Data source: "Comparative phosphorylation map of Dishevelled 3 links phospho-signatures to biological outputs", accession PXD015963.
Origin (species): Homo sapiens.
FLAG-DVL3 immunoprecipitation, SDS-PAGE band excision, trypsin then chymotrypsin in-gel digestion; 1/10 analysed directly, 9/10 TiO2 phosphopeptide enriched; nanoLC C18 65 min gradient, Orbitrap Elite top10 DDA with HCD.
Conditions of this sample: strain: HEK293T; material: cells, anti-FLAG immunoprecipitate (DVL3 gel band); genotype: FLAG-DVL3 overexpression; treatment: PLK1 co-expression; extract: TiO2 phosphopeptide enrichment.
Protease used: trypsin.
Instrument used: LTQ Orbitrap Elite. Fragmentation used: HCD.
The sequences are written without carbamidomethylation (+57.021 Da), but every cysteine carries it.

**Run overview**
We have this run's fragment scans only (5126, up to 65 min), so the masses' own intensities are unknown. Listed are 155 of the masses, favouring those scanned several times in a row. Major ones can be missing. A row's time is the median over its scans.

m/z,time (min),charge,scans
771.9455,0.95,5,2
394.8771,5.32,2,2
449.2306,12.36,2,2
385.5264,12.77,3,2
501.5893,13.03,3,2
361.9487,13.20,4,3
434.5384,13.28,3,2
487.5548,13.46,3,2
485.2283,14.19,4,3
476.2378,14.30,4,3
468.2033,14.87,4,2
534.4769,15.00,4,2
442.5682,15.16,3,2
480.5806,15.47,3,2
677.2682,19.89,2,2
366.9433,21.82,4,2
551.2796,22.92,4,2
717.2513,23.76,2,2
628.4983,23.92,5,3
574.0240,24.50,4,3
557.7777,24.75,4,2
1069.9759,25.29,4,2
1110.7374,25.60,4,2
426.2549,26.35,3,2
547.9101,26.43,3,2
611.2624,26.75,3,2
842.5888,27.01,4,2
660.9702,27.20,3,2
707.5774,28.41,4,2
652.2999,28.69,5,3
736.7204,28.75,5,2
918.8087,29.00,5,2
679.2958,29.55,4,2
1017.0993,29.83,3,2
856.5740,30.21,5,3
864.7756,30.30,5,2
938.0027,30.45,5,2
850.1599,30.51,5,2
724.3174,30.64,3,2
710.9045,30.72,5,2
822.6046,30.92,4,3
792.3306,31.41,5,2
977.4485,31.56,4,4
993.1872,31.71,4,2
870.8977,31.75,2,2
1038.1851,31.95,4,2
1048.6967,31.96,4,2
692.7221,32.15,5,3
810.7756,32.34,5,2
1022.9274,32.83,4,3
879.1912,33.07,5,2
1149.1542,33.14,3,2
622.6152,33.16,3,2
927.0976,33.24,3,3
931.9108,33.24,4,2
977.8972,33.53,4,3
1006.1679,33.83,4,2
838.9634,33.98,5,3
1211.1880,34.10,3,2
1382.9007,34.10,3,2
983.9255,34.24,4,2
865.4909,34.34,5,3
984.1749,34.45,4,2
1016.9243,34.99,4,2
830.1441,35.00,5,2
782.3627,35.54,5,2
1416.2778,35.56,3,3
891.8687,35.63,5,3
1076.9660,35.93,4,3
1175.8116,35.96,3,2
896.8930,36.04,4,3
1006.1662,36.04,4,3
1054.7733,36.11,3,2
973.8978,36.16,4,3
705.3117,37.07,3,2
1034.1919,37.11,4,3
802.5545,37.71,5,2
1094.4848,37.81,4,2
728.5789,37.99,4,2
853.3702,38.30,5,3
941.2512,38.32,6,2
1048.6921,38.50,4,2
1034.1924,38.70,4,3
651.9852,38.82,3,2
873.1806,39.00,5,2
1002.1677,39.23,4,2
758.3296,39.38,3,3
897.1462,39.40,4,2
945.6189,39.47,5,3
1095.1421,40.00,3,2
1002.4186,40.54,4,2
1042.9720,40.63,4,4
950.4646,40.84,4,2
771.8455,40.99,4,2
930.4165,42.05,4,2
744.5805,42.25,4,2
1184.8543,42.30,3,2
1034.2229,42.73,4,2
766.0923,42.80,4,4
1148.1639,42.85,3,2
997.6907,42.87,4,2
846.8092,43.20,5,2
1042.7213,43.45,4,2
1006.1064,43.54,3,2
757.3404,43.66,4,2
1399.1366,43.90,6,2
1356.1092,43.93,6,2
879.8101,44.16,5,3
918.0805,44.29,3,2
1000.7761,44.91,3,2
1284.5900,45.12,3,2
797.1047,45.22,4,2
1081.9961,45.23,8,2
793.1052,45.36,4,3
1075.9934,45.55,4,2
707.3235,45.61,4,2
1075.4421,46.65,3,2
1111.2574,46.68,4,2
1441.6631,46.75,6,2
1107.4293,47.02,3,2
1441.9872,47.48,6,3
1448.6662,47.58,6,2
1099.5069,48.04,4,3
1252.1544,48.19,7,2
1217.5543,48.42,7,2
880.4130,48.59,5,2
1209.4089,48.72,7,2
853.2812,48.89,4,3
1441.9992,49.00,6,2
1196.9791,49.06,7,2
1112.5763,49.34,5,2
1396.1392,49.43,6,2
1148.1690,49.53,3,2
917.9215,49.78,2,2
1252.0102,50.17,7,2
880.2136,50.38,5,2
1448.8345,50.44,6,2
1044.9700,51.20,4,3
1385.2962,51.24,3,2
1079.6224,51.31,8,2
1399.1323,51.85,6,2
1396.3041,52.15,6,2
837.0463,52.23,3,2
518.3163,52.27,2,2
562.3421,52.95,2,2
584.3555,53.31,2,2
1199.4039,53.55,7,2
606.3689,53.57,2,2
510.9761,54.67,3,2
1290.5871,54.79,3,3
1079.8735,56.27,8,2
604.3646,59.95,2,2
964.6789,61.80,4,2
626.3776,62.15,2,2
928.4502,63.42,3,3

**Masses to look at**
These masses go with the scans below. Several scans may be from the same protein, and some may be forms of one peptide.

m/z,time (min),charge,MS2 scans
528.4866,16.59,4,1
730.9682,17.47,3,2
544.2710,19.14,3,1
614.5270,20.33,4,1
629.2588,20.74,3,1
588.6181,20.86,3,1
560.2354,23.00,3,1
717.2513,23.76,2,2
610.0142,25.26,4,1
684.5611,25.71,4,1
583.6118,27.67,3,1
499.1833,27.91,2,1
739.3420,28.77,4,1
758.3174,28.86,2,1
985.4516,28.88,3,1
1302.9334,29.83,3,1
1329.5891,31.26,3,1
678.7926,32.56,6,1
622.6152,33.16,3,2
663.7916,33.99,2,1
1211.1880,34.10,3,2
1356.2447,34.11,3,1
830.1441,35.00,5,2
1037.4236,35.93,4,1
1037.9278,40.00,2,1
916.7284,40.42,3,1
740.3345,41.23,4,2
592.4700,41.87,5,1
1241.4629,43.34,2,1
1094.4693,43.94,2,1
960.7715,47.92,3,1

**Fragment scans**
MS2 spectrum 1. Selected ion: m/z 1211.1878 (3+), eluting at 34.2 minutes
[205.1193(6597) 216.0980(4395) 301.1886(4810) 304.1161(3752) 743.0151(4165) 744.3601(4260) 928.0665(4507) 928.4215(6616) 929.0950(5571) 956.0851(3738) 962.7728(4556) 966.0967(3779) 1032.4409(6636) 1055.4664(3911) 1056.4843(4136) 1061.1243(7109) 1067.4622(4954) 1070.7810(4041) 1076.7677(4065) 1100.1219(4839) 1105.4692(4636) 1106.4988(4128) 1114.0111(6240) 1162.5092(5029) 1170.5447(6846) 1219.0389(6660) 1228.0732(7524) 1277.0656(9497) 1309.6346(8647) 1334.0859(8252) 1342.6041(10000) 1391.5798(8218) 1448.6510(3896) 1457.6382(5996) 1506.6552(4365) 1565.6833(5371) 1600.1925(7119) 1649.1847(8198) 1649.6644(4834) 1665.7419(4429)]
ID: TGGIGDSRPPSFHPHAGGGS[+79.9663]QENLDNDTETDSLVS
Confidence: 0.55
Fragment matches: 205.1193 y2; 216.0980 b3; 304.1161 int TDS; 744.3601 b8; 1032.4409 b21-NH3^2+; 1056.4843 b22-H3PO4^2+; 1105.4692 b22^2+; 1162.5092 b23^2+; 1219.0389 b24^2+; 1309.6346 b13; 1649.1847 b32-NH3^2+

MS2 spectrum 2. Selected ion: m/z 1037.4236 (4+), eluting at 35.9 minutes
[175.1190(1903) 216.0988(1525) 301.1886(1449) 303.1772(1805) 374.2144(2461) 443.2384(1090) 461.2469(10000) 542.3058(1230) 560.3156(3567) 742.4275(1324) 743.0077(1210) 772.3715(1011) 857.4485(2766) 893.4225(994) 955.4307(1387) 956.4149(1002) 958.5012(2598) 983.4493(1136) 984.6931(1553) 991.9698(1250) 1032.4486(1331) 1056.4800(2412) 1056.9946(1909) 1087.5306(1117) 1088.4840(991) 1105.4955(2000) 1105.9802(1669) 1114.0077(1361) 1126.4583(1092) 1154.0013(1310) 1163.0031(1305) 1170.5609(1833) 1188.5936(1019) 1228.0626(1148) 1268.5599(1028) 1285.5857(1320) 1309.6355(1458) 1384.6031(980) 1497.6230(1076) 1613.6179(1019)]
ID: TGGIGDSRPPSFHPHAGGGS[+79.9663]QENLDNDT[+79.9663]ETDS[+79.9663]LVSAQR
Confidence: 0.70
Alternatives: TGGIGDSRPPSFHPHAGGGS[+79.9663]QENLDNDT[+79.9663]ETDSLVS[+79.9663]AQR (0.10)
The site of the modification is ambiguous.
Fragment matches under the best match: 175.1190 y1; 216.0988 b3; 303.1772 y2; 374.2144 y3; 443.2384 y4-H2O; 461.2469 y4; 542.3058 y5-H2O; 560.3156 y5; 742.4275 y7-H3PO4; 772.3715 b15^2+; 857.4485 y8-H3PO4; 893.4225 b19^2+; 955.4307 y8; 958.5012 y9-H3PO4; 991.9698 b21-H3PO4^2+; 1032.4486 b21-NH3^2+; 1056.4800 y9; 1087.5306 y10-H3PO4; 1105.4955 b22^2+; 1154.0013 b23-NH3^2+; 1268.5599 y11-H3PO4; 1309.6355 b13; 1497.6230 y13-H3PO4

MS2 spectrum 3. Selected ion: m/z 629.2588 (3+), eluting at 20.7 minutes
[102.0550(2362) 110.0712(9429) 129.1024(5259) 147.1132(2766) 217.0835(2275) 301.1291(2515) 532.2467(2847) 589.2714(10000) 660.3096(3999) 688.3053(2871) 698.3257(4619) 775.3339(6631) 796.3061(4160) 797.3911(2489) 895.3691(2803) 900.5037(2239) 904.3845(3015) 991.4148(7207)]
ID: S[+79.9663]DSRAQAVSEDAGGNEGR
Confidence: 0.55
Alternatives: SDS[+79.9663]RAQAVSEDAGGNEGR (0.35)
The site of the modification is ambiguous.
Fragment matches under the best match: 102.0550 Imm-E; 217.0835 int SE; 532.2467 y5; 589.2714 y6; 660.3096 y7; 698.3257 b7-H3PO4; 775.3339 y8; 796.3061 b7; 797.3911 b8-H3PO4; 895.3691 b8; 904.3845 y9; 991.4148 y10

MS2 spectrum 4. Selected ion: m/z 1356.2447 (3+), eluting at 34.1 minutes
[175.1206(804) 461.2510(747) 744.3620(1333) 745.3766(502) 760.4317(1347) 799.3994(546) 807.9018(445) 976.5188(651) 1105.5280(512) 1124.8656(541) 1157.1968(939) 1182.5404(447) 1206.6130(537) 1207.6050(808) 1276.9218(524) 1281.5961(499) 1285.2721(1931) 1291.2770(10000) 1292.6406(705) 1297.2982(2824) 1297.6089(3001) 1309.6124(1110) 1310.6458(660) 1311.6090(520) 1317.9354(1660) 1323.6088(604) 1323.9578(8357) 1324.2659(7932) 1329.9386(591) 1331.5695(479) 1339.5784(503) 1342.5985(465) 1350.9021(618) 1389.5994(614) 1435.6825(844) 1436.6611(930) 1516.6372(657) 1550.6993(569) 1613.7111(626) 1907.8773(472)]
ID: TGGIGDSRPPS[+79.9663]FHPHAGGGS[+79.9663]QENLDNDTETDSLVSAQR
Confidence: 0.75
Alternatives: T[+79.9663]GGIGDSRPPSFHPHAGGGS[+79.9663]QENLDNDTETDSLVSAQR (0.05); TGGIGDS[+79.9663]RPPSFHPHAGGGS[+79.9663]QENLDNDTETDSLVSAQR (0.05)
The site of the modification is ambiguous.
Fragment matches under the best match: 175.1206 y1; 461.2510 y4; 744.3620 b8; 760.4317 y7; 976.5188 y9; 1105.5280 y10; 1206.6130 y11; 1323.6088 precursor-H3PO4^3+; 1339.5784 y25^2+; 1389.5994 b13; 1435.6825 y13; 1550.6993 y14

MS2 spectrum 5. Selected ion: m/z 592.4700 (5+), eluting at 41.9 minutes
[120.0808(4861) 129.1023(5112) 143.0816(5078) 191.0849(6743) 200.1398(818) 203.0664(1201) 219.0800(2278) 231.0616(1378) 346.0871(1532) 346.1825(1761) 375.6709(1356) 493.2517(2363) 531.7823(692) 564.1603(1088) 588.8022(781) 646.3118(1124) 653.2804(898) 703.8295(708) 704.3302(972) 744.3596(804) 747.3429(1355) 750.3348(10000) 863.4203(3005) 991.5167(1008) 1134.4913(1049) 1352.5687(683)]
ID: SMDDDFGVVKEEISDDNAKLPCFNGR
Confidence: 0.99
Fragment matches: 120.0808 Imm-F; 191.0849 a2; 200.1398 int AK; 203.0664 int SD; 219.0800 b2; 231.0616 int DD; 346.0871 int DDD; 346.1825 y3; 375.6709 y6^2+; 493.2517 y4; 531.7823 y9^2+; 564.1603 b5; 588.8022 y10^2+; 646.3118 y11^2+; 653.2804 y5; 703.8295 y12^2+; 704.3302 y12^2+ 13C; 747.3429 y13^2+; 750.3348 y6; 863.4203 y7; 991.5167 y8; 1352.5687 b12

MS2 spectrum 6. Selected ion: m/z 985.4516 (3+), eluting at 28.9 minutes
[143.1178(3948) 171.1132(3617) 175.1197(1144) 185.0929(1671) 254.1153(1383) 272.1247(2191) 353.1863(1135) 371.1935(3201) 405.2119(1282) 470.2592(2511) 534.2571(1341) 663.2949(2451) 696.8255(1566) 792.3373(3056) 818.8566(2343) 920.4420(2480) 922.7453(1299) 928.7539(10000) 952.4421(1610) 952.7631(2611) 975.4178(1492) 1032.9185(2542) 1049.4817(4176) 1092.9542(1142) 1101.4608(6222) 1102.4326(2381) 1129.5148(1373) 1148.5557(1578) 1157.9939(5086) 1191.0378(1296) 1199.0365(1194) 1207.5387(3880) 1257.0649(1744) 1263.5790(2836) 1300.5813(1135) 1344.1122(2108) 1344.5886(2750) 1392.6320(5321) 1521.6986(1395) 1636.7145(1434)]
ID: VAPSSVVLHDEGQNEEDVEKEEETER
Confidence: 0.99
Fragment matches: 143.1178 a2; 171.1132 b2; 175.1197 y1; 185.0929 int PS; 254.1153 int PSS-H2O; 272.1247 int PSS; 371.1935 int PSSV; 405.2119 y3; 470.2592 int PSSVV; 534.2571 y4; 663.2949 y5; 792.3373 y6; 920.4420 y7; 928.7539 y24^3+; 952.4421 y25^3+; 975.4178 y16^2+; 1032.9185 y17^2+; 1049.4817 y8; 1092.9542 y18-NH3^2+; 1101.4608 y18^2+; 1148.5557 y9; 1157.9939 y19^2+; 1199.0365 y20-NH3^2+; 1207.5387 y20^2+; 1257.0649 y21^2+; 1263.5790 y10; 1300.5813 y22^2+; 1344.1122 y23^2+; 1392.6320 y11

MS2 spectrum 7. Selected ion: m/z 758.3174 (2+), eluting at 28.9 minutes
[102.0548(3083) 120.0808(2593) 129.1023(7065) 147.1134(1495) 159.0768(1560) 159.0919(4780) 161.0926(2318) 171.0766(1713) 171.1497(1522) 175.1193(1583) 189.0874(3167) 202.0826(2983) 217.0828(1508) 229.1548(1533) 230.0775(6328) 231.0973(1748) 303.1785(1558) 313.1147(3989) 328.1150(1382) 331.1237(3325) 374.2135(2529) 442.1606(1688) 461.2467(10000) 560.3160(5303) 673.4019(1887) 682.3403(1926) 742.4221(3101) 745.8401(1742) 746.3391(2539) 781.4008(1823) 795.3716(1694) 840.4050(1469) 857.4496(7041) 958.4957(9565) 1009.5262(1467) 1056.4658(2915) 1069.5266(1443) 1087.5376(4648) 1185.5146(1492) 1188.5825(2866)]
ID: NDTETDS[+79.9663]LVSAQR
Confidence: 0.99
Fragment matches: 102.0548 Imm-E; 159.0768 int SA; 175.1193 y1; 189.0874 int DT-CO; 202.0826 a2; 217.0828 int DT; 230.0775 b2; 231.0973 int TE; 303.1785 y2; 313.1147 b3-H2O; 331.1237 b3; 374.2135 y3; 442.1606 b4-H2O; 461.2467 y4; 560.3160 y5; 673.4019 y6; 742.4221 y7-H3PO4; 840.4050 y7; 857.4496 y8-H3PO4; 958.4957 y9-H3PO4; 1056.4658 y9; 1087.5376 y10-H3PO4; 1185.5146 y10; 1188.5825 y11-H3PO4

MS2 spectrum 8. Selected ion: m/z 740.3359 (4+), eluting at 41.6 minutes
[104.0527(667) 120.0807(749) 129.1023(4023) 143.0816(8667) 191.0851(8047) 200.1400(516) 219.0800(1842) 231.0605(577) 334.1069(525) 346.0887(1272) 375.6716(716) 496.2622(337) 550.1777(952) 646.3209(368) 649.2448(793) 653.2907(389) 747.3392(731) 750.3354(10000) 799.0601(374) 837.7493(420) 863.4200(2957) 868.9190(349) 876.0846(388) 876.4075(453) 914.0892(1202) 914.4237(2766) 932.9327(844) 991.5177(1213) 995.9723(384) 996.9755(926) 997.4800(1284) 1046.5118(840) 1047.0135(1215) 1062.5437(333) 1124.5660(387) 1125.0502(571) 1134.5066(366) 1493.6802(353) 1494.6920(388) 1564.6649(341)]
The same neutral mass as scan 5, in a different charge state and at about the same time. Recurring here: that scan's b2, y5, y6, y6^2+, y7, y8, y11^2+ and y13^2+.
ID: SMDDDFGVVKEEISDDNAKLPCFNGR
Confidence: 0.99
Fragment matches: 104.0527 Imm-M; 120.0807 Imm-F; 191.0851 a2; 200.1400 int AK; 219.0800 b2; 231.0605 int DD; 334.1069 b3; 346.0887 int DDD; 375.6716 y6^2+; 496.2622 y8^2+; 646.3209 y11^2+; 653.2907 y5; 747.3392 y13^2+; 750.3354 y6; 799.0601 y21^3+; 863.4200 y7; 914.0892 y24^3+; 914.4237 y24^3+ 13C; 932.9327 y16^2+; 991.5177 y8; 996.9755 y17^2+; 997.4800 y17^2+ 13C; 1046.5118 y18^2+; 1047.0135 y18^2+ 13C; 1062.5437 y9; 1124.5660 y20^2+; 1493.6802 y13; 1494.6920 y13 13C

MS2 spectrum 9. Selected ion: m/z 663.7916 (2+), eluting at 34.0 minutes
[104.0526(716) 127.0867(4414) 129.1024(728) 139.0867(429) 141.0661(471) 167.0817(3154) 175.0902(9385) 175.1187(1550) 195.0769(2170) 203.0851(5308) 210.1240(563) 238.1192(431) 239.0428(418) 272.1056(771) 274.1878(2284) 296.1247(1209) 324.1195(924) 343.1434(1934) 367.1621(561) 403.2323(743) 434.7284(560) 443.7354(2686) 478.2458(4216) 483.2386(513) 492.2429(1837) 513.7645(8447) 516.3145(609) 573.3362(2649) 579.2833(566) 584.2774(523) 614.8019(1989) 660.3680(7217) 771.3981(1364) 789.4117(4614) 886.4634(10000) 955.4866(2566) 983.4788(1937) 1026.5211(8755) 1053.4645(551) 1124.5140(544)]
ID: AMAS[+79.9663]PESGLEVR
Confidence: 0.99
Fragment matches: 104.0526 Imm-M; 175.0902 a2; 175.1187 y1; 203.0851 b2; 239.0428 int AS[+79.9663]; 274.1878 y2; 343.1434 b4-H3PO4; 403.2323 y3; 434.7284 y8-H2O^2+; 443.7354 y8^2+; 478.2458 y9-H3PO4^2+; 513.7645 y10-H3PO4^2+; 516.3145 y4; 573.3362 y5; 579.2833 y11-H3PO4^2+; 614.8019 precursor-H3PO4^2+; 660.3680 y6; 771.3981 y7-H2O; 789.4117 y7; 886.4634 y8; 955.4866 y9-H3PO4; 1026.5211 y10-H3PO4; 1053.4645 y9

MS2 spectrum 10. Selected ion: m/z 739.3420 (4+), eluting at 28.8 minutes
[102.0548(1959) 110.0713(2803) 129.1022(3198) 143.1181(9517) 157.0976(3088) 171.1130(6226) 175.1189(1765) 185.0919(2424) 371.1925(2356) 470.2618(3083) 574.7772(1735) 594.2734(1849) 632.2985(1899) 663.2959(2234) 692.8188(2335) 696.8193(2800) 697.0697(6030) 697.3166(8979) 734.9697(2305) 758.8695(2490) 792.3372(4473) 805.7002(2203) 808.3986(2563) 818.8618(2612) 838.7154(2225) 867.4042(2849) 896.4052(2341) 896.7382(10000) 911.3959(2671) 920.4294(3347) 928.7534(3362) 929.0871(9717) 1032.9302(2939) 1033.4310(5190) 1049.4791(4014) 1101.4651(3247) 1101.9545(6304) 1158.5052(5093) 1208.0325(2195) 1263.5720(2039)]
The same neutral mass as scan 6, at another charge and at about the same time. The peaks in common include that scan's y5, y6, y7, y8, y10, y17^2+, y18^2+ and y24^3+.
ID: VAPSSVVLHDEGQNEEDVEKEEETER
Confidence: 0.99
Fragment matches: 102.0548 Imm-E; 110.0713 Imm-H; 143.1181 a2; 171.1130 b2; 175.1189 y1; 371.1925 int PSSV; 470.2618 int PSSVV; 574.7772 y9^2+; 632.2985 y10^2+; 663.2959 y5; 696.8193 y11^2+; 792.3372 y6; 867.4042 y22^3+; 896.4052 y23^3+; 920.4294 y7; 928.7534 y24^3+; 929.0871 y24^3+ 13C; 1032.9302 y17^2+; 1033.4310 y17^2+ 13C; 1049.4791 y8; 1101.4651 y18^2+; 1263.5720 y10

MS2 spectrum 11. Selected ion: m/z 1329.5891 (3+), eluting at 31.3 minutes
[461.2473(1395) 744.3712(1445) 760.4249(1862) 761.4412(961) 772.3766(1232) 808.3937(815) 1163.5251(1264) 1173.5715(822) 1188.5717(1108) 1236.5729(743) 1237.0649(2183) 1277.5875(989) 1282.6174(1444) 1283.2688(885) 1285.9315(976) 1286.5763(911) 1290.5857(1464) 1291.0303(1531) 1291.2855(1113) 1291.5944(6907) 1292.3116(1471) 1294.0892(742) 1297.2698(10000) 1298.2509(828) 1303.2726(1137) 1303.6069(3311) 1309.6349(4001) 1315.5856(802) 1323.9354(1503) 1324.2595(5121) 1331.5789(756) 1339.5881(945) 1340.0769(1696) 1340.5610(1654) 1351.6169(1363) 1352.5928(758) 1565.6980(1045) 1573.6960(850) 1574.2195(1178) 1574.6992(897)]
ID: TGGIGDSRPPSFHPHAGGGSQENLDNDTET[+79.9663]DSLVSAQR
Confidence: 0.50
Alternatives: TGGIGDSRPPSFHPHAGGGSQENLDNDT[+79.9663]ETDSLVSAQR (0.30); TGGIGDSRPPSFHPHAGGGSQENLDNDTETDS[+79.9663]LVSAQR (0.05)
The site of the modification is ambiguous.
Fragment matches under the best match: 461.2473 y4; 744.3712 b8; 760.4249 y7; 772.3766 b15^2+; 1188.5717 y11-H3PO4; 1236.5729 b25^2+; 1286.5763 y11; 1290.5857 y25-H3PO4^2+; 1291.0303 y24^2+; 1291.5944 b13-H2O; 1303.6069 y12-H3PO4; 1309.6349 b13; 1323.9354 precursor-NH3^3+; 1324.2595 precursor-NH3^3+ 13C; 1339.5881 y25^2+; 1573.6960 y29^2+

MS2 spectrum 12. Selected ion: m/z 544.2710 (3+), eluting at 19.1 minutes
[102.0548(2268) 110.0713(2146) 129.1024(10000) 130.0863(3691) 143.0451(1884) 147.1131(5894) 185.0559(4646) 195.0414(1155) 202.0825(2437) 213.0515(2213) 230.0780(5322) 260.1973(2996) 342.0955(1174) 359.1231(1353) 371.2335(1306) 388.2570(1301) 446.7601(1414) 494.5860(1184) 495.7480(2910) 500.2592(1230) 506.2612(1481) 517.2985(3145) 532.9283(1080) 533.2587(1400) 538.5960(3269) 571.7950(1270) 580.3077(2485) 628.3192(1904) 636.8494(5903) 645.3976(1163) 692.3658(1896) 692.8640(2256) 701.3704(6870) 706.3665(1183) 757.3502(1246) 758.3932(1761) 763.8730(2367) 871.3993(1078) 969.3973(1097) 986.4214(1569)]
ID: DNELRENDKEQLK
Confidence: 0.99
Fragment matches: 102.0548 Imm-E; 129.1024 y1-H2O; 130.0863 y1-NH3; 147.1131 y1; 202.0825 a2; 213.0515 b2-NH3; 230.0780 b2; 260.1973 y2; 342.0955 b3-NH3; 359.1231 b3; 371.2335 y3-NH3; 388.2570 y3; 517.2985 y4; 538.5960 precursor-NH3^3+; 571.7950 y9-NH3^2+; 580.3077 y9^2+; 636.8494 y10^2+; 645.3976 y5; 692.3658 y11-H2O^2+; 692.8640 y11-NH3^2+; 701.3704 y11^2+; 757.3502 b6; 758.3932 y12^2+; 871.3993 b7; 969.3973 b8-NH3; 986.4214 b8

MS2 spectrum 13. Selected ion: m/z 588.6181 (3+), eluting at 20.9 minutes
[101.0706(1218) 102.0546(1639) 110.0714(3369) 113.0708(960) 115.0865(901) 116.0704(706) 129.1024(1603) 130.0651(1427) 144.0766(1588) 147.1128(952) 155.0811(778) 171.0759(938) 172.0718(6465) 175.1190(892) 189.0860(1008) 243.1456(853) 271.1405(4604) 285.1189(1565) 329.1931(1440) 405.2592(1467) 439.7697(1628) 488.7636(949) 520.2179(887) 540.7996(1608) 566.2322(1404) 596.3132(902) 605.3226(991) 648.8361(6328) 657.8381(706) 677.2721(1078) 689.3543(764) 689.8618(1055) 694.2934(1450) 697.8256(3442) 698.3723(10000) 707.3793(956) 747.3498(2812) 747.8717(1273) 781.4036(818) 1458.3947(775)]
ID: NGVVSESDS[+79.9663]PVKRPGR
Confidence: 0.99
Fragment matches: 102.0546 Imm-E; 144.0766 a2; 155.0811 int PG; 172.0718 b2; 175.1190 y1; 243.1456 a3; 271.1405 b3; 329.1931 y3; 405.2592 y7^2+; 439.7697 y8-H3PO4^2+; 488.7636 y8^2+; 540.7996 y10-H3PO4^2+; 605.3226 y11-H3PO4^2+; 648.8361 y12-H3PO4^2+; 697.8256 y12^2+; 698.3723 y13-H3PO4^2+

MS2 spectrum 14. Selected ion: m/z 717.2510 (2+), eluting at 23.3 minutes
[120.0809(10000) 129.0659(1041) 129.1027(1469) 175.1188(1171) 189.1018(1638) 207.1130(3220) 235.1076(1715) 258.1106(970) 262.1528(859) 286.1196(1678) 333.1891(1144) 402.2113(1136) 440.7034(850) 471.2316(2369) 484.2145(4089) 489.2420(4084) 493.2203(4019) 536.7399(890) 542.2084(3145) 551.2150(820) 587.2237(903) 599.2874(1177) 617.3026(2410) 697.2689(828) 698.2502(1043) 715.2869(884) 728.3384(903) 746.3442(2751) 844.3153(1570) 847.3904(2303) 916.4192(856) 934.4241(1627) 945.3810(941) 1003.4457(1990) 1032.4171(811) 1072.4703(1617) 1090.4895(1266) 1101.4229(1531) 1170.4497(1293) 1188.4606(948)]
ID: FSS[+79.9663]STEQSS[+79.9663]ASR
Confidence: 0.95
Fragment matches: 120.0809 Imm-F; 175.1188 y1; 207.1130 a2; 235.1076 b2; 258.1106 int EQ; 262.1528 y2; 333.1891 y3; 402.2113 y4-H3PO4; 489.2420 y5-H3PO4; 551.2150 y10-H3PO4^2+; 587.2237 y5; 617.3026 y6-H3PO4; 697.2689 y6-H2O; 698.2502 y6-NH3; 715.2869 y6; 746.3442 y7-H3PO4; 844.3153 y7; 847.3904 y8-H3PO4; 934.4241 y9-H3PO4; 945.3810 y8; 1032.4171 y9; 1101.4229 y10-H3PO4; 1188.4606 y11-H3PO4

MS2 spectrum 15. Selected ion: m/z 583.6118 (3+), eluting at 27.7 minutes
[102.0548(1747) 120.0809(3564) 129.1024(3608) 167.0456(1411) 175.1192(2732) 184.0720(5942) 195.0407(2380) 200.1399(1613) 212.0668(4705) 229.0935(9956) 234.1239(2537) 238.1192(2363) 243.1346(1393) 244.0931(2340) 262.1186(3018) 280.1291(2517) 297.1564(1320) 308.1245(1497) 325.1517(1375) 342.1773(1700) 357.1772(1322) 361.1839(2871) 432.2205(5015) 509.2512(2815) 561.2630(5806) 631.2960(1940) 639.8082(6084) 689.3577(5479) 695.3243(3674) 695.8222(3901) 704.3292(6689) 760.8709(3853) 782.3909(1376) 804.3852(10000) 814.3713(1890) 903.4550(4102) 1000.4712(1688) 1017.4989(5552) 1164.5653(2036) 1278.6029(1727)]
ID: NNLENFNVDKEAGER
Confidence: 0.99
Fragment matches: 102.0548 Imm-E; 120.0809 Imm-F; 175.1192 y1; 212.0668 b2-NH3; 229.0935 b2; 234.1239 int NF-CO; 243.1346 int LE; 244.0931 int EN; 262.1186 int NF; 325.1517 b3-NH3; 342.1773 b3; 357.1772 int NLE; 361.1839 y3; 432.2205 y4; 509.2512 y9^2+; 561.2630 y5; 631.2960 y11-NH3^2+; 639.8082 y11^2+; 689.3577 y6; 695.3243 y12-H2O^2+; 695.8222 y12-NH3^2+; 704.3292 y12^2+; 760.8709 y13^2+; 804.3852 y7; 903.4550 y8; 1000.4712 y9-NH3; 1017.4989 y9; 1164.5653 y10; 1278.6029 y11

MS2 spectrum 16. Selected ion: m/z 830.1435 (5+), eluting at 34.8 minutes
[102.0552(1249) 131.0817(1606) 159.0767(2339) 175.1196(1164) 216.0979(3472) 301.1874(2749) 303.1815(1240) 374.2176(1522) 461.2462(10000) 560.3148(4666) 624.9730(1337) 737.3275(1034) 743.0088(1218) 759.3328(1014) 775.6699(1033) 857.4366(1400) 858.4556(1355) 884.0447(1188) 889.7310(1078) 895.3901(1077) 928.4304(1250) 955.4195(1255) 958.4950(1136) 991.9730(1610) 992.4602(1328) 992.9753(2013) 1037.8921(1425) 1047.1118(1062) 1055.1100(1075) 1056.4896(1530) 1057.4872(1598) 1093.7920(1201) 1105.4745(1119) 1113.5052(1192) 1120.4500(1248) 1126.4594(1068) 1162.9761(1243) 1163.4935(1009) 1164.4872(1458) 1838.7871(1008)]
ID: TGGIGDSRPPSFHPHAGGGS[+79.9663]QENLDNDT[+79.9663]ETDS[+79.9663]LVSAQR
Confidence: 0.20
Alternatives: TGGIGDS[+79.9663]RPPSFHPHAGGGSQENLDNDT[+79.9663]ETDS[+79.9663]LVSAQR (0.20); TGGIGDSRPPS[+79.9663]FHPHAGGGSQENLDNDT[+79.9663]ETDS[+79.9663]LVSAQR (0.10); TGGIGDSRPPSFHPHAGGGS[+79.9663]QENLDNDTET[+79.9663]DS[+79.9663]LVSAQR (0.05)
The site of the modification is ambiguous.
Fragment matches under the best match: 102.0552 Imm-E; 131.0817 a2; 159.0767 b2; 175.1196 y1; 216.0979 b3; 303.1815 y2; 374.2176 y3; 461.2462 y4; 560.3148 y5; 737.3275 b22^3+; 857.4366 y8-H3PO4; 955.4195 y8; 958.4950 y9-H3PO4; 991.9730 b21-H3PO4^2+; 1056.4896 y9; 1057.4872 y9 13C; 1105.4745 b22^2+; 1113.5052 b23-H3PO4^2+

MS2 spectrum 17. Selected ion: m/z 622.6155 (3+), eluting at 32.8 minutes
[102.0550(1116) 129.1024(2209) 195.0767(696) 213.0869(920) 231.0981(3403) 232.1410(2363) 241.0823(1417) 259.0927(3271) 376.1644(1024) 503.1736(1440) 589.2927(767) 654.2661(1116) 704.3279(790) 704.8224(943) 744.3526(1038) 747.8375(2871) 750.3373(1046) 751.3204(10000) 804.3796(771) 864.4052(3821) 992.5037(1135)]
ID: EEISDDNAKLPCFN[+0.9840]GR
Confidence: 0.98
Fragment matches: 102.0550 a1; 231.0981 a2; 232.1410 y2; 241.0823 b2-H2O; 259.0927 b2; 376.1644 y6^2+; 589.2927 y10^2+; 654.2661 y5; 704.3279 y12^2+; 747.8375 y13^2+; 751.3204 y6; 804.3796 y14^2+; 864.4052 y7; 992.5037 y8

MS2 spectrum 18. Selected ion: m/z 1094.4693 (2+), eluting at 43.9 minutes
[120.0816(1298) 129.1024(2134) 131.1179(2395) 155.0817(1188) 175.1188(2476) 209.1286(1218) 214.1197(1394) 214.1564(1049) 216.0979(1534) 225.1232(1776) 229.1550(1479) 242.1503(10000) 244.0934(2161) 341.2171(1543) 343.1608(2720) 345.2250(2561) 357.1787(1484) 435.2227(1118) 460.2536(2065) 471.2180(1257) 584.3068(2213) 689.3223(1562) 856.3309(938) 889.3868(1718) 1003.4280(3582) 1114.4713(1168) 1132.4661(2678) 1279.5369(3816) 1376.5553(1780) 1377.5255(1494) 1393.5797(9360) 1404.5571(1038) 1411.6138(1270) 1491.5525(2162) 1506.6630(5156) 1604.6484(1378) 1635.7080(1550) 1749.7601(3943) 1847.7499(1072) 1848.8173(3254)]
ID: LQVNEINFENMS[+79.9663]NDDAVR
Confidence: 0.99
Fragment matches: 120.0816 Imm-F; 175.1188 y1; 214.1197 int VN; 214.1564 a2; 216.0979 int NE-CO; 225.1232 b2-NH3; 242.1503 b2; 244.0934 int NE; 341.2171 b3; 343.1608 int VNE; 345.2250 y3; 357.1787 int NEI; 460.2536 y4; 471.2180 int QVNE; 584.3068 b5; 689.3223 y6; 856.3309 y7; 889.3868 y8-H3PO4; 1003.4280 y9-H3PO4; 1132.4661 y10-H3PO4; 1279.5369 y11-H3PO4; 1377.5255 y11; 1393.5797 y12-H3PO4; 1491.5525 y12; 1506.6630 y13-H3PO4; 1604.6484 y13; 1635.7080 y14-H3PO4; 1749.7601 y15-H3PO4; 1847.7499 y15; 1848.8173 y16-H3PO4

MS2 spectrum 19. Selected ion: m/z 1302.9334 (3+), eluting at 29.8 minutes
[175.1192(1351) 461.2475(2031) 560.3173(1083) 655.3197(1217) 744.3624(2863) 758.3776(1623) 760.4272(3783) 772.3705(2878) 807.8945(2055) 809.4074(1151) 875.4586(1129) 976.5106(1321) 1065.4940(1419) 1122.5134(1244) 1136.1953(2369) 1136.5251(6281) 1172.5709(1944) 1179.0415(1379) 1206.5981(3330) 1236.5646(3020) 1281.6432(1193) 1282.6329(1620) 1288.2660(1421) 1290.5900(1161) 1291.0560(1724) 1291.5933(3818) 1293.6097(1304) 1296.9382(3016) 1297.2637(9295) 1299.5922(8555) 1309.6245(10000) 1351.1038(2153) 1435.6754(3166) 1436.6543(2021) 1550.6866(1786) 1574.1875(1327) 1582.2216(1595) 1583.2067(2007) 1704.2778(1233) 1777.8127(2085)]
Against scan 7, this peptide measures about 2391.16 Da heavier. Shared peaks include scan 7's y1, y4 and y5.
ID: TGGIGDSRPPSFHPHAGGGSQENLDNDTETDSLVSAQR
Confidence: 0.90
Fragment matches: 175.1192 y1; 461.2475 y4; 560.3173 y5; 655.3197 b13^2+; 744.3624 b8; 760.4272 y7; 772.3705 b15^2+; 807.8945 b16^2+; 875.4586 y8; 976.5106 y9; 1065.4940 b22^2+; 1122.5134 b23^2+; 1172.5709 b12; 1179.0415 b24^2+; 1206.5981 y11; 1236.5646 b25^2+; 1281.6432 a13; 1290.5900 y25-H2O^2+; 1291.0560 y25-NH3^2+; 1293.6097 b26^2+; 1296.9382 precursor-H2O^3+; 1297.2637 precursor-NH3^3+; 1299.5922 y25^2+; 1309.6245 b13; 1351.1038 b27^2+; 1435.6754 y13; 1550.6866 y14; 1574.1875 b31^2+; 1582.2216 y30^2+; 1777.8127 y16

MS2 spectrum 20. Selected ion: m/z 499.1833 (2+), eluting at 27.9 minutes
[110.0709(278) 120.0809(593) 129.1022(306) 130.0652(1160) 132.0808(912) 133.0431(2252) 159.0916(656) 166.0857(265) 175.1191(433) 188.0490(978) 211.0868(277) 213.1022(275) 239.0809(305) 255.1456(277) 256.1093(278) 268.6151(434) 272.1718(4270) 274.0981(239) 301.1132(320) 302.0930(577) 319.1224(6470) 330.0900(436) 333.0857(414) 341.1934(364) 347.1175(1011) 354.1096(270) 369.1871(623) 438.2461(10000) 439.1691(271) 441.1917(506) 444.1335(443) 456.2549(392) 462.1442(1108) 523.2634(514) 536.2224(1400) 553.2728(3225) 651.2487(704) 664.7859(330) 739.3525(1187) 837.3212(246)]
ID: CWDPS[+79.9663]PR
Confidence: 0.99
Fragment matches: 133.0431 a1; 159.0916 Imm-W; 175.1191 y1; 255.1456 y2-NH3; 268.6151 y4^2+; 272.1718 y2; 319.1224 a2; 341.1934 y3-H3PO4; 347.1175 b2; 438.2461 y4-H3PO4; 439.1691 y3; 444.1335 b3-H2O; 462.1442 b3; 536.2224 y4; 553.2728 y5-H3PO4; 651.2487 y5; 739.3525 y6-H3PO4; 837.3212 y6

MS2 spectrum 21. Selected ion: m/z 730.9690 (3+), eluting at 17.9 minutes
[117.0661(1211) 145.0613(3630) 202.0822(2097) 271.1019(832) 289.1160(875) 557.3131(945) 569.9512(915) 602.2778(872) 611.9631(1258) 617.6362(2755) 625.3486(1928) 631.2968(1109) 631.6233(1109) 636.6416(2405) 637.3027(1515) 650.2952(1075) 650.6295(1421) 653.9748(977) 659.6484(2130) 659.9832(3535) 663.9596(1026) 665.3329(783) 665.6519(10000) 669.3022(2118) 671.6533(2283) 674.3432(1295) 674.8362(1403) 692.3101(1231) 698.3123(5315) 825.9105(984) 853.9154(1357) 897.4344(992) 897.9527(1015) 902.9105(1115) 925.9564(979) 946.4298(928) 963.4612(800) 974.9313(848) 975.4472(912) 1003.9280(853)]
ID: SGGSGS[+79.9663]ESDHTTRSS[+79.9663]LRGPR
Confidence: 0.10
Alternatives: SGGSGS[+79.9663]ESDHTTRS[+79.9663]SLRGPR (0.10); SGGSGSES[+79.9663]DHTTRSS[+79.9663]LRGPR (0.05); SGGSGSES[+79.9663]DHTTRS[+79.9663]SLRGPR (0.05)
The site of the modification is ambiguous.
Fragment matches under the best match: 117.0661 a2; 145.0613 b2; 202.0822 b3; 271.1019 b4-H2O; 289.1160 b4; 625.3486 y11-H3PO4^2+; 665.3329 y11-H2O^2+; 674.3432 y11^2+; 698.3123 precursor-H3PO4^3+; 902.9105 y16-H3PO4^2+; 946.4298 y17-H3PO4^2+; 974.9313 y18-H3PO4^2+

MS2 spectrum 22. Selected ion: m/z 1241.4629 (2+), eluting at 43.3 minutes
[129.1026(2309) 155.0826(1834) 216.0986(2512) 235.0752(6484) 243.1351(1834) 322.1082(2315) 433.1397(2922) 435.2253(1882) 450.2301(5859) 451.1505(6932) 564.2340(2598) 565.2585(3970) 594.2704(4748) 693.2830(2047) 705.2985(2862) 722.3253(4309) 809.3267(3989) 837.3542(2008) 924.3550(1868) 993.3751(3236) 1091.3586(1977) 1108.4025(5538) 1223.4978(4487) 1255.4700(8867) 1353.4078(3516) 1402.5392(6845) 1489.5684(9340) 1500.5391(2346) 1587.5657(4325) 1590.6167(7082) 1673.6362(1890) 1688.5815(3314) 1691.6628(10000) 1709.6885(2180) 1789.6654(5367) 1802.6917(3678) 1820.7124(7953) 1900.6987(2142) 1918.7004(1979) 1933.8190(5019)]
ID: M[+15.9949]SSELETTSFFDS[+79.9663]DEDDSTSR
Confidence: 0.99
Fragment matches: 235.0752 b2; 243.1351 int EL; 322.1082 b3; 433.1397 b4-H2O; 450.2301 y4; 451.1505 b4; 564.2340 b5; 565.2585 y5; 693.2830 b6; 809.3267 y7; 924.3550 y8; 993.3751 y9-H3PO4; 1091.3586 y9; 1108.4025 y10-H3PO4; 1255.4700 y11-H3PO4; 1402.5392 y12-H3PO4; 1489.5684 y13-H3PO4; 1500.5391 y12; 1587.5657 y13; 1590.6167 y14-H3PO4; 1688.5815 y14; 1691.6628 y15-H3PO4; 1789.6654 y15; 1820.7124 y16-H3PO4; 1900.6987 y16-H2O; 1918.7004 y16; 1933.8190 y17-H3PO4

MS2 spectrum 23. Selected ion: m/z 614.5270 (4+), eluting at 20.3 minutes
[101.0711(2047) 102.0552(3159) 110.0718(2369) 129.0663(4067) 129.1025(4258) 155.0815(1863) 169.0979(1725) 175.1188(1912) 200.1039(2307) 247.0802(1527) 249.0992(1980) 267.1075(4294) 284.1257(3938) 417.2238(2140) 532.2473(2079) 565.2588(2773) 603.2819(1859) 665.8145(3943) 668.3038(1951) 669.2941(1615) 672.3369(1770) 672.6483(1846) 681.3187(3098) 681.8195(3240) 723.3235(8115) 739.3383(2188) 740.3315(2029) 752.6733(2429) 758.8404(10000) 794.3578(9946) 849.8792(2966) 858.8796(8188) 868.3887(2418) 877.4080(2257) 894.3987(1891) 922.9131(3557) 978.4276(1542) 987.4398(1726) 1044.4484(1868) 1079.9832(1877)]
ID: AGAPADQGAEAADNQREEAADNQR
Confidence: 0.99
Fragment matches: 101.0711 a2; 102.0552 Imm-E; 129.0663 b2; 169.0979 int AP; 175.1188 y1; 200.1039 b3; 284.1257 int PAD; 417.2238 y3; 532.2473 y4; 603.2819 y5; 665.8145 y11^2+; 668.3038 b8; 723.3235 y12^2+; 739.3383 b9; 752.6733 y21^3+; 758.8404 y13^2+; 794.3578 y14^2+; 849.8792 y15-H2O^2+; 858.8796 y15^2+; 868.3887 b10; 894.3987 y16^2+; 922.9131 y17^2+; 978.4276 y18-NH3^2+; 1044.4484 y19^2+; 1079.9832 y20^2+

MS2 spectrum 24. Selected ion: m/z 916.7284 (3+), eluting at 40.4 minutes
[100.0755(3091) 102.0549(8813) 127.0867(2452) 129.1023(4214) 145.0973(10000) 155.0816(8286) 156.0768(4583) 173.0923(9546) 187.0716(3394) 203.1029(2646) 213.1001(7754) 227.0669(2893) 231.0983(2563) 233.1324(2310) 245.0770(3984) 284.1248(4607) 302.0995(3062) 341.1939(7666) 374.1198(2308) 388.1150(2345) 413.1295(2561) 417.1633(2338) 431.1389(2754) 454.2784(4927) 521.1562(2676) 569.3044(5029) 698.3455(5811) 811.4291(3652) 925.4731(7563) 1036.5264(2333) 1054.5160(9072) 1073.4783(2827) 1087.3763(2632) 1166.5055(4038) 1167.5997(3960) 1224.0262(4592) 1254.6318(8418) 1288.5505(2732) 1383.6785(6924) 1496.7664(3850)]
ID: ATEDGEEDEEM[+15.9949]IESIENLEDLKGH
Confidence: 0.99
Fragment matches: 102.0549 Imm-E; 145.0973 a2; 155.0816 b2-H2O; 156.0768 y1; 173.0923 b2; 187.0716 int GE; 203.1029 int TE-CO; 213.1001 y2; 227.0669 int ED-H2O; 231.0983 int TE; 245.0770 int ED; 284.1248 b3-H2O; 302.0995 int EDG; 341.1939 y3; 374.1198 int EED; 417.1633 b4; 431.1389 int EDGE; 454.2784 y4; 521.1562 int DEEM[+15.9949]; 569.3044 y5; 698.3455 y6; 811.4291 y7; 925.4731 y8; 1054.5160 y9; 1073.4783 y18^2+; 1087.3763 b10-H2O; 1166.5055 y20^2+; 1167.5997 y10; 1224.0262 y21^2+; 1254.6318 y11; 1288.5505 y22^2+; 1383.6785 y12; 1496.7664 y13

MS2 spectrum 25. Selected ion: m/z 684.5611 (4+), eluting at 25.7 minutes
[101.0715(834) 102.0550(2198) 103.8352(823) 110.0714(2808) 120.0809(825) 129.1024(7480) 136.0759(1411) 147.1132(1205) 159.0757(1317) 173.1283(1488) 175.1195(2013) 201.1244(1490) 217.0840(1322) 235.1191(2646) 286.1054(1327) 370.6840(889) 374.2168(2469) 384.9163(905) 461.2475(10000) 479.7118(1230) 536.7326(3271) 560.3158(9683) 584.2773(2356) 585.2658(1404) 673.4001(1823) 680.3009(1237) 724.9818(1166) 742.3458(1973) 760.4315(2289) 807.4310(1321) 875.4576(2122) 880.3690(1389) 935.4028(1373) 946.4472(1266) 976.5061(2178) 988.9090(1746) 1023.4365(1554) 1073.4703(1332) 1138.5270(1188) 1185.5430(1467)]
Compared with scan 19, the neutral mass is about 1171.56 Da lighter. Recurring here: scan 19's y1, y4, y5, y7, y8 and y9. Moved by the same mass, divided by the ion's charge: that scan's b22^2+ to 479.7118 (b10^2+ here), b23^2+ to 536.7326 (b11^2+ here).
ID: HPHAGGGSQENLDNDTETDSLVSAQR
Confidence: 0.90
Fragment matches: 101.0715 Imm-Q; 102.0550 Imm-E; 110.0714 Imm-H; 159.0757 int SA; 173.1283 int SL-CO; 175.1195 y1; 201.1244 int SL; 217.0840 int DT; 235.1191 b2; 374.2168 y3; 461.2475 y4; 479.7118 b10^2+; 536.7326 b11^2+; 560.3158 y5; 673.4001 y6; 680.3009 precursor-NH3^4+; 760.4315 y7; 875.4576 y8; 880.3690 b17^2+; 976.5061 y9; 1185.5430 b12

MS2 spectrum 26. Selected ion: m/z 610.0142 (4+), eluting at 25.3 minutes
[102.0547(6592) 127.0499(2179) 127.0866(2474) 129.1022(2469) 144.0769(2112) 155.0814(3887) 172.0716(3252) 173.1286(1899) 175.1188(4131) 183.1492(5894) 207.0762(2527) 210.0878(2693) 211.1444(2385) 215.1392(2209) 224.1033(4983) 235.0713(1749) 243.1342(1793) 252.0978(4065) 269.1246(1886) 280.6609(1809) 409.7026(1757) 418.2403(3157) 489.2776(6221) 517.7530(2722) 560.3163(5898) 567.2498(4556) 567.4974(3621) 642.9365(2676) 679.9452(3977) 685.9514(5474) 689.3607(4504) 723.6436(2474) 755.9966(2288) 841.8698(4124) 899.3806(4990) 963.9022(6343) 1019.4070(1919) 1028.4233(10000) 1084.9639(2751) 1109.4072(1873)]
ID: NGPLEEDGERYDEDEEAAKDR
Confidence: 0.99
Fragment matches: 102.0547 Imm-E; 127.0866 int GP-CO; 144.0769 a2; 155.0814 int GP; 172.0716 b2; 175.1188 y1; 183.1492 int PL-CO; 211.1444 int PL; 215.1392 int LE-CO; 243.1342 int LE; 252.0978 b3-NH3; 269.1246 b3; 280.6609 y5^2+; 409.7026 y7^2+; 418.2403 y3; 489.2776 y4; 560.3163 y5; 567.2498 y19^4+; 567.4974 y19^4+ 13C; 642.9365 y16^3+; 685.9514 y17^3+; 689.3607 y6; 723.6436 y18^3+; 755.9966 y19^3+; 841.8698 y14^2+; 899.3806 y15^2+; 963.9022 y16^2+; 1028.4233 y17^2+; 1084.9639 y18^2+

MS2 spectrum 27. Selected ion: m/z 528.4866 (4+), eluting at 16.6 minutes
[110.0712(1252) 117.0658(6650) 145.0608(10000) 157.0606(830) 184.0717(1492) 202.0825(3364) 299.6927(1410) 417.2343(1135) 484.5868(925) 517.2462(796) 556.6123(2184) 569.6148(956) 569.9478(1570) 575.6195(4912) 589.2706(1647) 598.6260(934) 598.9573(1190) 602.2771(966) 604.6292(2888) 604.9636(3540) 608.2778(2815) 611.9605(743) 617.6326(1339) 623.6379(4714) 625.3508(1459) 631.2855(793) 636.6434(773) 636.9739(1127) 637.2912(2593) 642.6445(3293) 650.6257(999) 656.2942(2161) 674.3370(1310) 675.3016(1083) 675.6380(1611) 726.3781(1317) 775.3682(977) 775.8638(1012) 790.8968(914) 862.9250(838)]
ID: SGGSGSESDHTTRSS[+79.9663]LRGPR
Confidence: 0.35
Alternatives: SGGSGSESDHTTRS[+79.9663]SLRGPR (0.20); SGGSGSESDHT[+79.9663]TRSSLRGPR (0.20); SGGSGSESDHTT[+79.9663]RSSLRGPR (0.15)
The site of the modification is ambiguous.
Fragment matches under the best match: 110.0712 Imm-H; 117.0658 a2; 145.0608 b2; 184.0717 b3-H2O; 202.0825 b3; 299.6927 y5^2+; 517.2462 y13^3+; 589.2706 y15^3+; 608.2778 y16^3+; 625.3508 y11-H3PO4^2+; 637.2912 y17^3+; 656.2942 y18^3+; 674.3370 y11^2+; 675.3016 y19^3+; 675.6380 y19^3+ 13C; 726.3781 y13-H3PO4^2+; 775.3682 y13^2+; 775.8638 y13^2+ 13C; 790.8968 y14-H3PO4^2+; 862.9250 y16-H3PO4^2+

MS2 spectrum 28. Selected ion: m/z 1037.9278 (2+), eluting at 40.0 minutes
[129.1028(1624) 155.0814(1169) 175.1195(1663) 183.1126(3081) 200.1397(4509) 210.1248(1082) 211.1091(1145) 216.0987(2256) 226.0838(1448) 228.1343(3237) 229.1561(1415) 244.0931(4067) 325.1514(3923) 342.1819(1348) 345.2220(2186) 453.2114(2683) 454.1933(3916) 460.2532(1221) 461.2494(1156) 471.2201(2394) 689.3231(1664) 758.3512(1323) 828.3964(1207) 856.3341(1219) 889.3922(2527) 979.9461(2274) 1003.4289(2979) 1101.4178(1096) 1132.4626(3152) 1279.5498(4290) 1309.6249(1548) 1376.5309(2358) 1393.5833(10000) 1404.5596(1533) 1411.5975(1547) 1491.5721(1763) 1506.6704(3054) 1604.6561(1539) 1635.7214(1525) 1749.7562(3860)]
Compared with scan 18, this peptide measures about 113.08 Da lighter. The peaks in common include scan 18's y1, y3, y4, y6, y7, y12 and y13. Moved by the same mass: that scan's b3 to 228.1343 (b2 here), b5 to 471.2201 (b4 here).
ID: QVNEINFENMS[+79.9663]NDDAVR
Confidence: 0.99
Fragment matches: 175.1195 y1; 200.1397 a2; 210.1248 b2-H2O; 211.1091 b2-NH3; 216.0987 int NE-CO; 226.0838 int NE-H2O; 228.1343 b2; 244.0931 int NE; 325.1514 b3-NH3; 342.1819 b3; 345.2220 y3; 453.2114 b4-H2O; 454.1933 b4-NH3; 460.2532 y4; 471.2201 b4; 689.3231 y6; 758.3512 y7-H3PO4; 828.3964 b7-NH3; 856.3341 y7; 889.3922 y8-H3PO4; 1003.4289 y9-H3PO4; 1101.4178 y9; 1132.4626 y10-H3PO4; 1279.5498 y11-H3PO4; 1393.5833 y12-H3PO4; 1491.5721 y12; 1506.6704 y13-H3PO4; 1604.6561 y13; 1635.7214 y14-H3PO4; 1749.7562 y15-H3PO4

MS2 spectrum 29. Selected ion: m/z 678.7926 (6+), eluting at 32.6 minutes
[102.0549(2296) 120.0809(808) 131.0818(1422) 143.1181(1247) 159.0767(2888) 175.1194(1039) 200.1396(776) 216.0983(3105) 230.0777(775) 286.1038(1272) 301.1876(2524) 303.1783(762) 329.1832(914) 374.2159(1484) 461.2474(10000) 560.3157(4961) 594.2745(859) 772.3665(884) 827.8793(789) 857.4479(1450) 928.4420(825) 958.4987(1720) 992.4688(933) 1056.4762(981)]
ID: TGGIGDSRPPSFHPHAGGGS[+79.9663]QENLDNDTETDS[+79.9663]LVSAQR selected as M+1
Confidence: 0.30
Alternatives: TGGIGDS[+79.9663]RPPSFHPHAGGGSQENLDNDTETDS[+79.9663]LVSAQR selected as M+1 (0.20); TGGIGDSRPPS[+79.9663]FHPHAGGGSQENLDNDTETDS[+79.9663]LVSAQR selected as M+1 (0.20); TGGIGDSRPPSFHPHAGGGSQENLDNDT[+79.9663]ETDS[+79.9663]LVSAQR selected as M+1 (0.10)
The site of the modification is ambiguous.
Fragment matches under the best match: 102.0549 Imm-E; 120.0809 Imm-F; 131.0818 a2; 159.0767 b2; 175.1194 y1; 216.0983 b3; 230.0777 int DN; 301.1876 a4; 303.1783 y2; 329.1832 b4; 374.2159 y3; 461.2474 y4; 560.3157 y5; 857.4479 y8-H3PO4; 958.4987 y9-H3PO4; 1056.4762 y9

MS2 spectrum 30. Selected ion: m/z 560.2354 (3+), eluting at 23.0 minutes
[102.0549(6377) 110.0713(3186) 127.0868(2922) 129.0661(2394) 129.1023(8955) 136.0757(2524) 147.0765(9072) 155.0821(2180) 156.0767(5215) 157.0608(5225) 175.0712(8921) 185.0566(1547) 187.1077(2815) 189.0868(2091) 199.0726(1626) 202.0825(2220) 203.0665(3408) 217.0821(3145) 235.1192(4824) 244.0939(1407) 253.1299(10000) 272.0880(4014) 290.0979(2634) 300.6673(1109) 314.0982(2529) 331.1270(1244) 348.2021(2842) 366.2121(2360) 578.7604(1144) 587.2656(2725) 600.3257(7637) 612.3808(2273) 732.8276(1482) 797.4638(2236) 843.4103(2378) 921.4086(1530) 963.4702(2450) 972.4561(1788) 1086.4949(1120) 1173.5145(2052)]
ID: SSDSESNENEPHLPH
Confidence: 0.99
Fragment matches: 102.0549 Imm-E; 110.0713 Imm-H; 147.0765 a2; 156.0767 y1; 157.0608 b2-H2O; 175.0712 b2; 185.0566 int SD-H2O; 189.0868 int SE-CO; 199.0726 int SE-H2O; 202.0825 int SN; 203.0665 int SD; 217.0821 int SE; 235.1192 y2-H2O; 244.0939 int NE; 253.1299 y2; 272.0880 b3-H2O; 290.0979 b3; 300.6673 y5^2+; 331.1270 int ESN; 348.2021 y3-H2O; 366.2121 y3; 578.7604 y10-NH3^2+; 587.2656 y10^2+; 600.3257 y5; 843.4103 y7; 972.4561 y8; 1086.4949 y9

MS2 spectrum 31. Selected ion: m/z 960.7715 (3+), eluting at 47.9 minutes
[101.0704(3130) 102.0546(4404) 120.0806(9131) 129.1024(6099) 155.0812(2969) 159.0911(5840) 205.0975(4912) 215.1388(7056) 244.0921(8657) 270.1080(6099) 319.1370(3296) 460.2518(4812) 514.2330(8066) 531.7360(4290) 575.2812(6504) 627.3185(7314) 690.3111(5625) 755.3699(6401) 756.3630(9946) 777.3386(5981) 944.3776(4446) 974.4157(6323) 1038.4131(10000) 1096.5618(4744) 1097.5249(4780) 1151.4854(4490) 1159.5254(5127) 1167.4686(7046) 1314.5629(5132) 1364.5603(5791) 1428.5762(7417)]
ID: IEPGDMLLQVNEINFENM[+15.9949]SN[+0.9840]DDAVR
Confidence: 0.90
Fragment matches: 101.0704 Imm-Q; 102.0546 Imm-E; 120.0806 Imm-F; 155.0812 int PG; 215.1388 a2; 244.0921 int NE; 270.1080 int PGD; 460.2518 y4; 514.2330 int PGDML; 575.2812 y5; 627.3185 int PGDMLL; 690.3111 y6; 756.3630 b7; 777.3386 y7; 974.4157 y9-CH4SO; 1038.4131 y9; 1096.5618 b10; 1167.4686 y10; 1428.5762 y12

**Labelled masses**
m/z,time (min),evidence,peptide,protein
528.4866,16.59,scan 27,SGGSGSESDHTTRSS[+79.9663]LRGPR (site uncertain),DVL3
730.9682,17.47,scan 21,SGGSGS[+79.9663]ESDHTTRSS[+79.9663]LRGPR (only a guess),"DVL3, if the peptide is right"
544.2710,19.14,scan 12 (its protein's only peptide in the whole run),DNELRENDKEQLK,PIK3CA (rests on one peptide)
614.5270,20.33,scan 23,AGAPADQGAEAADNQREEAADNQR,CCDC8
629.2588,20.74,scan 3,S[+79.9663]DSRAQAVSEDAGGNEGR (site uncertain),EIF3B
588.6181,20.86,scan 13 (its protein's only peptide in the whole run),NGVVSESDS[+79.9663]PVKRPGR,LIG1 (rests on one peptide)
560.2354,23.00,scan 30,SSDSESNENEPHLPH,ELAC2
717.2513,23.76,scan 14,FSS[+79.9663]STEQSS[+79.9663]ASR,DVL3 (or a close relative)
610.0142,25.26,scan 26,NGPLEEDGERYDEDEEAAKDR,GYS1
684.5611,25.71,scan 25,HPHAGGGSQENLDNDTETDSLVSAQR,DVL3
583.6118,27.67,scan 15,NNLENFNVDKEAGER,GYS1
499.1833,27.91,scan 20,CWDPS[+79.9663]PR,DVL3
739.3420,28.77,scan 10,VAPSSVVLHDEGQNEEDVEKEEETER,DIS3
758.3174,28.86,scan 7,NDTETDS[+79.9663]LVSAQR,DVL3
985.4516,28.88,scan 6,VAPSSVVLHDEGQNEEDVEKEEETER,DIS3
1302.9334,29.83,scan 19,TGGIGDSRPPSFHPHAGGGSQENLDNDTETDSLVSAQR,DVL3
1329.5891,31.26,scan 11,TGGIGDSRPPSFHPHAGGGSQENLDNDTET[+79.9663]DSLVSAQR (site uncertain),DVL3
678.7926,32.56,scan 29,TGGIGDSRPPSFHPHAGGGS[+79.9663]QENLDNDTETDS[+79.9663]LVSAQR selected as M+1 (only a guess),"DVL3, if the peptide is right"
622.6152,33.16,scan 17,EEISDDNAKLPCFN[+0.9840]GR,DVL3
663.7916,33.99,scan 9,AMAS[+79.9663]PESGLEVR,DVL3
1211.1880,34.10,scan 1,TGGIGDSRPPSFHPHAGGGS[+79.9663]QENLDNDTETDSLVS (uncertain),"DVL3, if the peptide is right"
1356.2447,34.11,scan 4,TGGIGDSRPPS[+79.9663]FHPHAGGGS[+79.9663]QENLDNDTETDSLVSAQR (site uncertain),DVL3
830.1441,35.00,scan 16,TGGIGDSRPPSFHPHAGGGS[+79.9663]QENLDNDT[+79.9663]ETDS[+79.9663]LVSAQR (only a guess),"DVL3, if the peptide is right"
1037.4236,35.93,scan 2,TGGIGDSRPPSFHPHAGGGS[+79.9663]QENLDNDT[+79.9663]ETDS[+79.9663]LVSAQR (uncertain),"DVL3, if the peptide is right"
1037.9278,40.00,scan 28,QVNEINFENMS[+79.9663]NDDAVR,DVL3
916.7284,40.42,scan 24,ATEDGEEDEEM[+15.9949]IESIENLEDLKGH,MCM2
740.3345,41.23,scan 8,SMDDDFGVVKEEISDDNAKLPCFNGR,DVL3
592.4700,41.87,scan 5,SMDDDFGVVKEEISDDNAKLPCFNGR,DVL3
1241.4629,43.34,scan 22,M[+15.9949]SSELETTSFFDS[+79.9663]DEDDSTSR,DVL3
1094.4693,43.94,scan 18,LQVNEINFENMS[+79.9663]NDDAVR,DVL3
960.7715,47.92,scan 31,IEPGDMLLQVNEINFENM[+15.9949]SN[+0.9840]DDAVR,DVL3

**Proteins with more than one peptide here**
- Scans 4, 5, 7, 8, 9, 11, 14, 17, 18, 19, 20, 22, 25, 27, 28 and 31: 13 peptides of Segment polarity protein dishevelled homolog DVL-3 (DVL3, Q92997). These scans cover residues 48-73, 106-143, 180-212, 293-317, 336-342, 418-429 and 598-617 of its 716 residues. 1 of the peptides could also come from a close relative. Scans 1, 2, 16, 21 and 29 may belong here too.
- Scans 15 and 26: 2 peptides of Glycogen [starch] synthase, muscle (GYS1, P13807). These scans cover residues 222-236 and 665-685 of its 737 residues.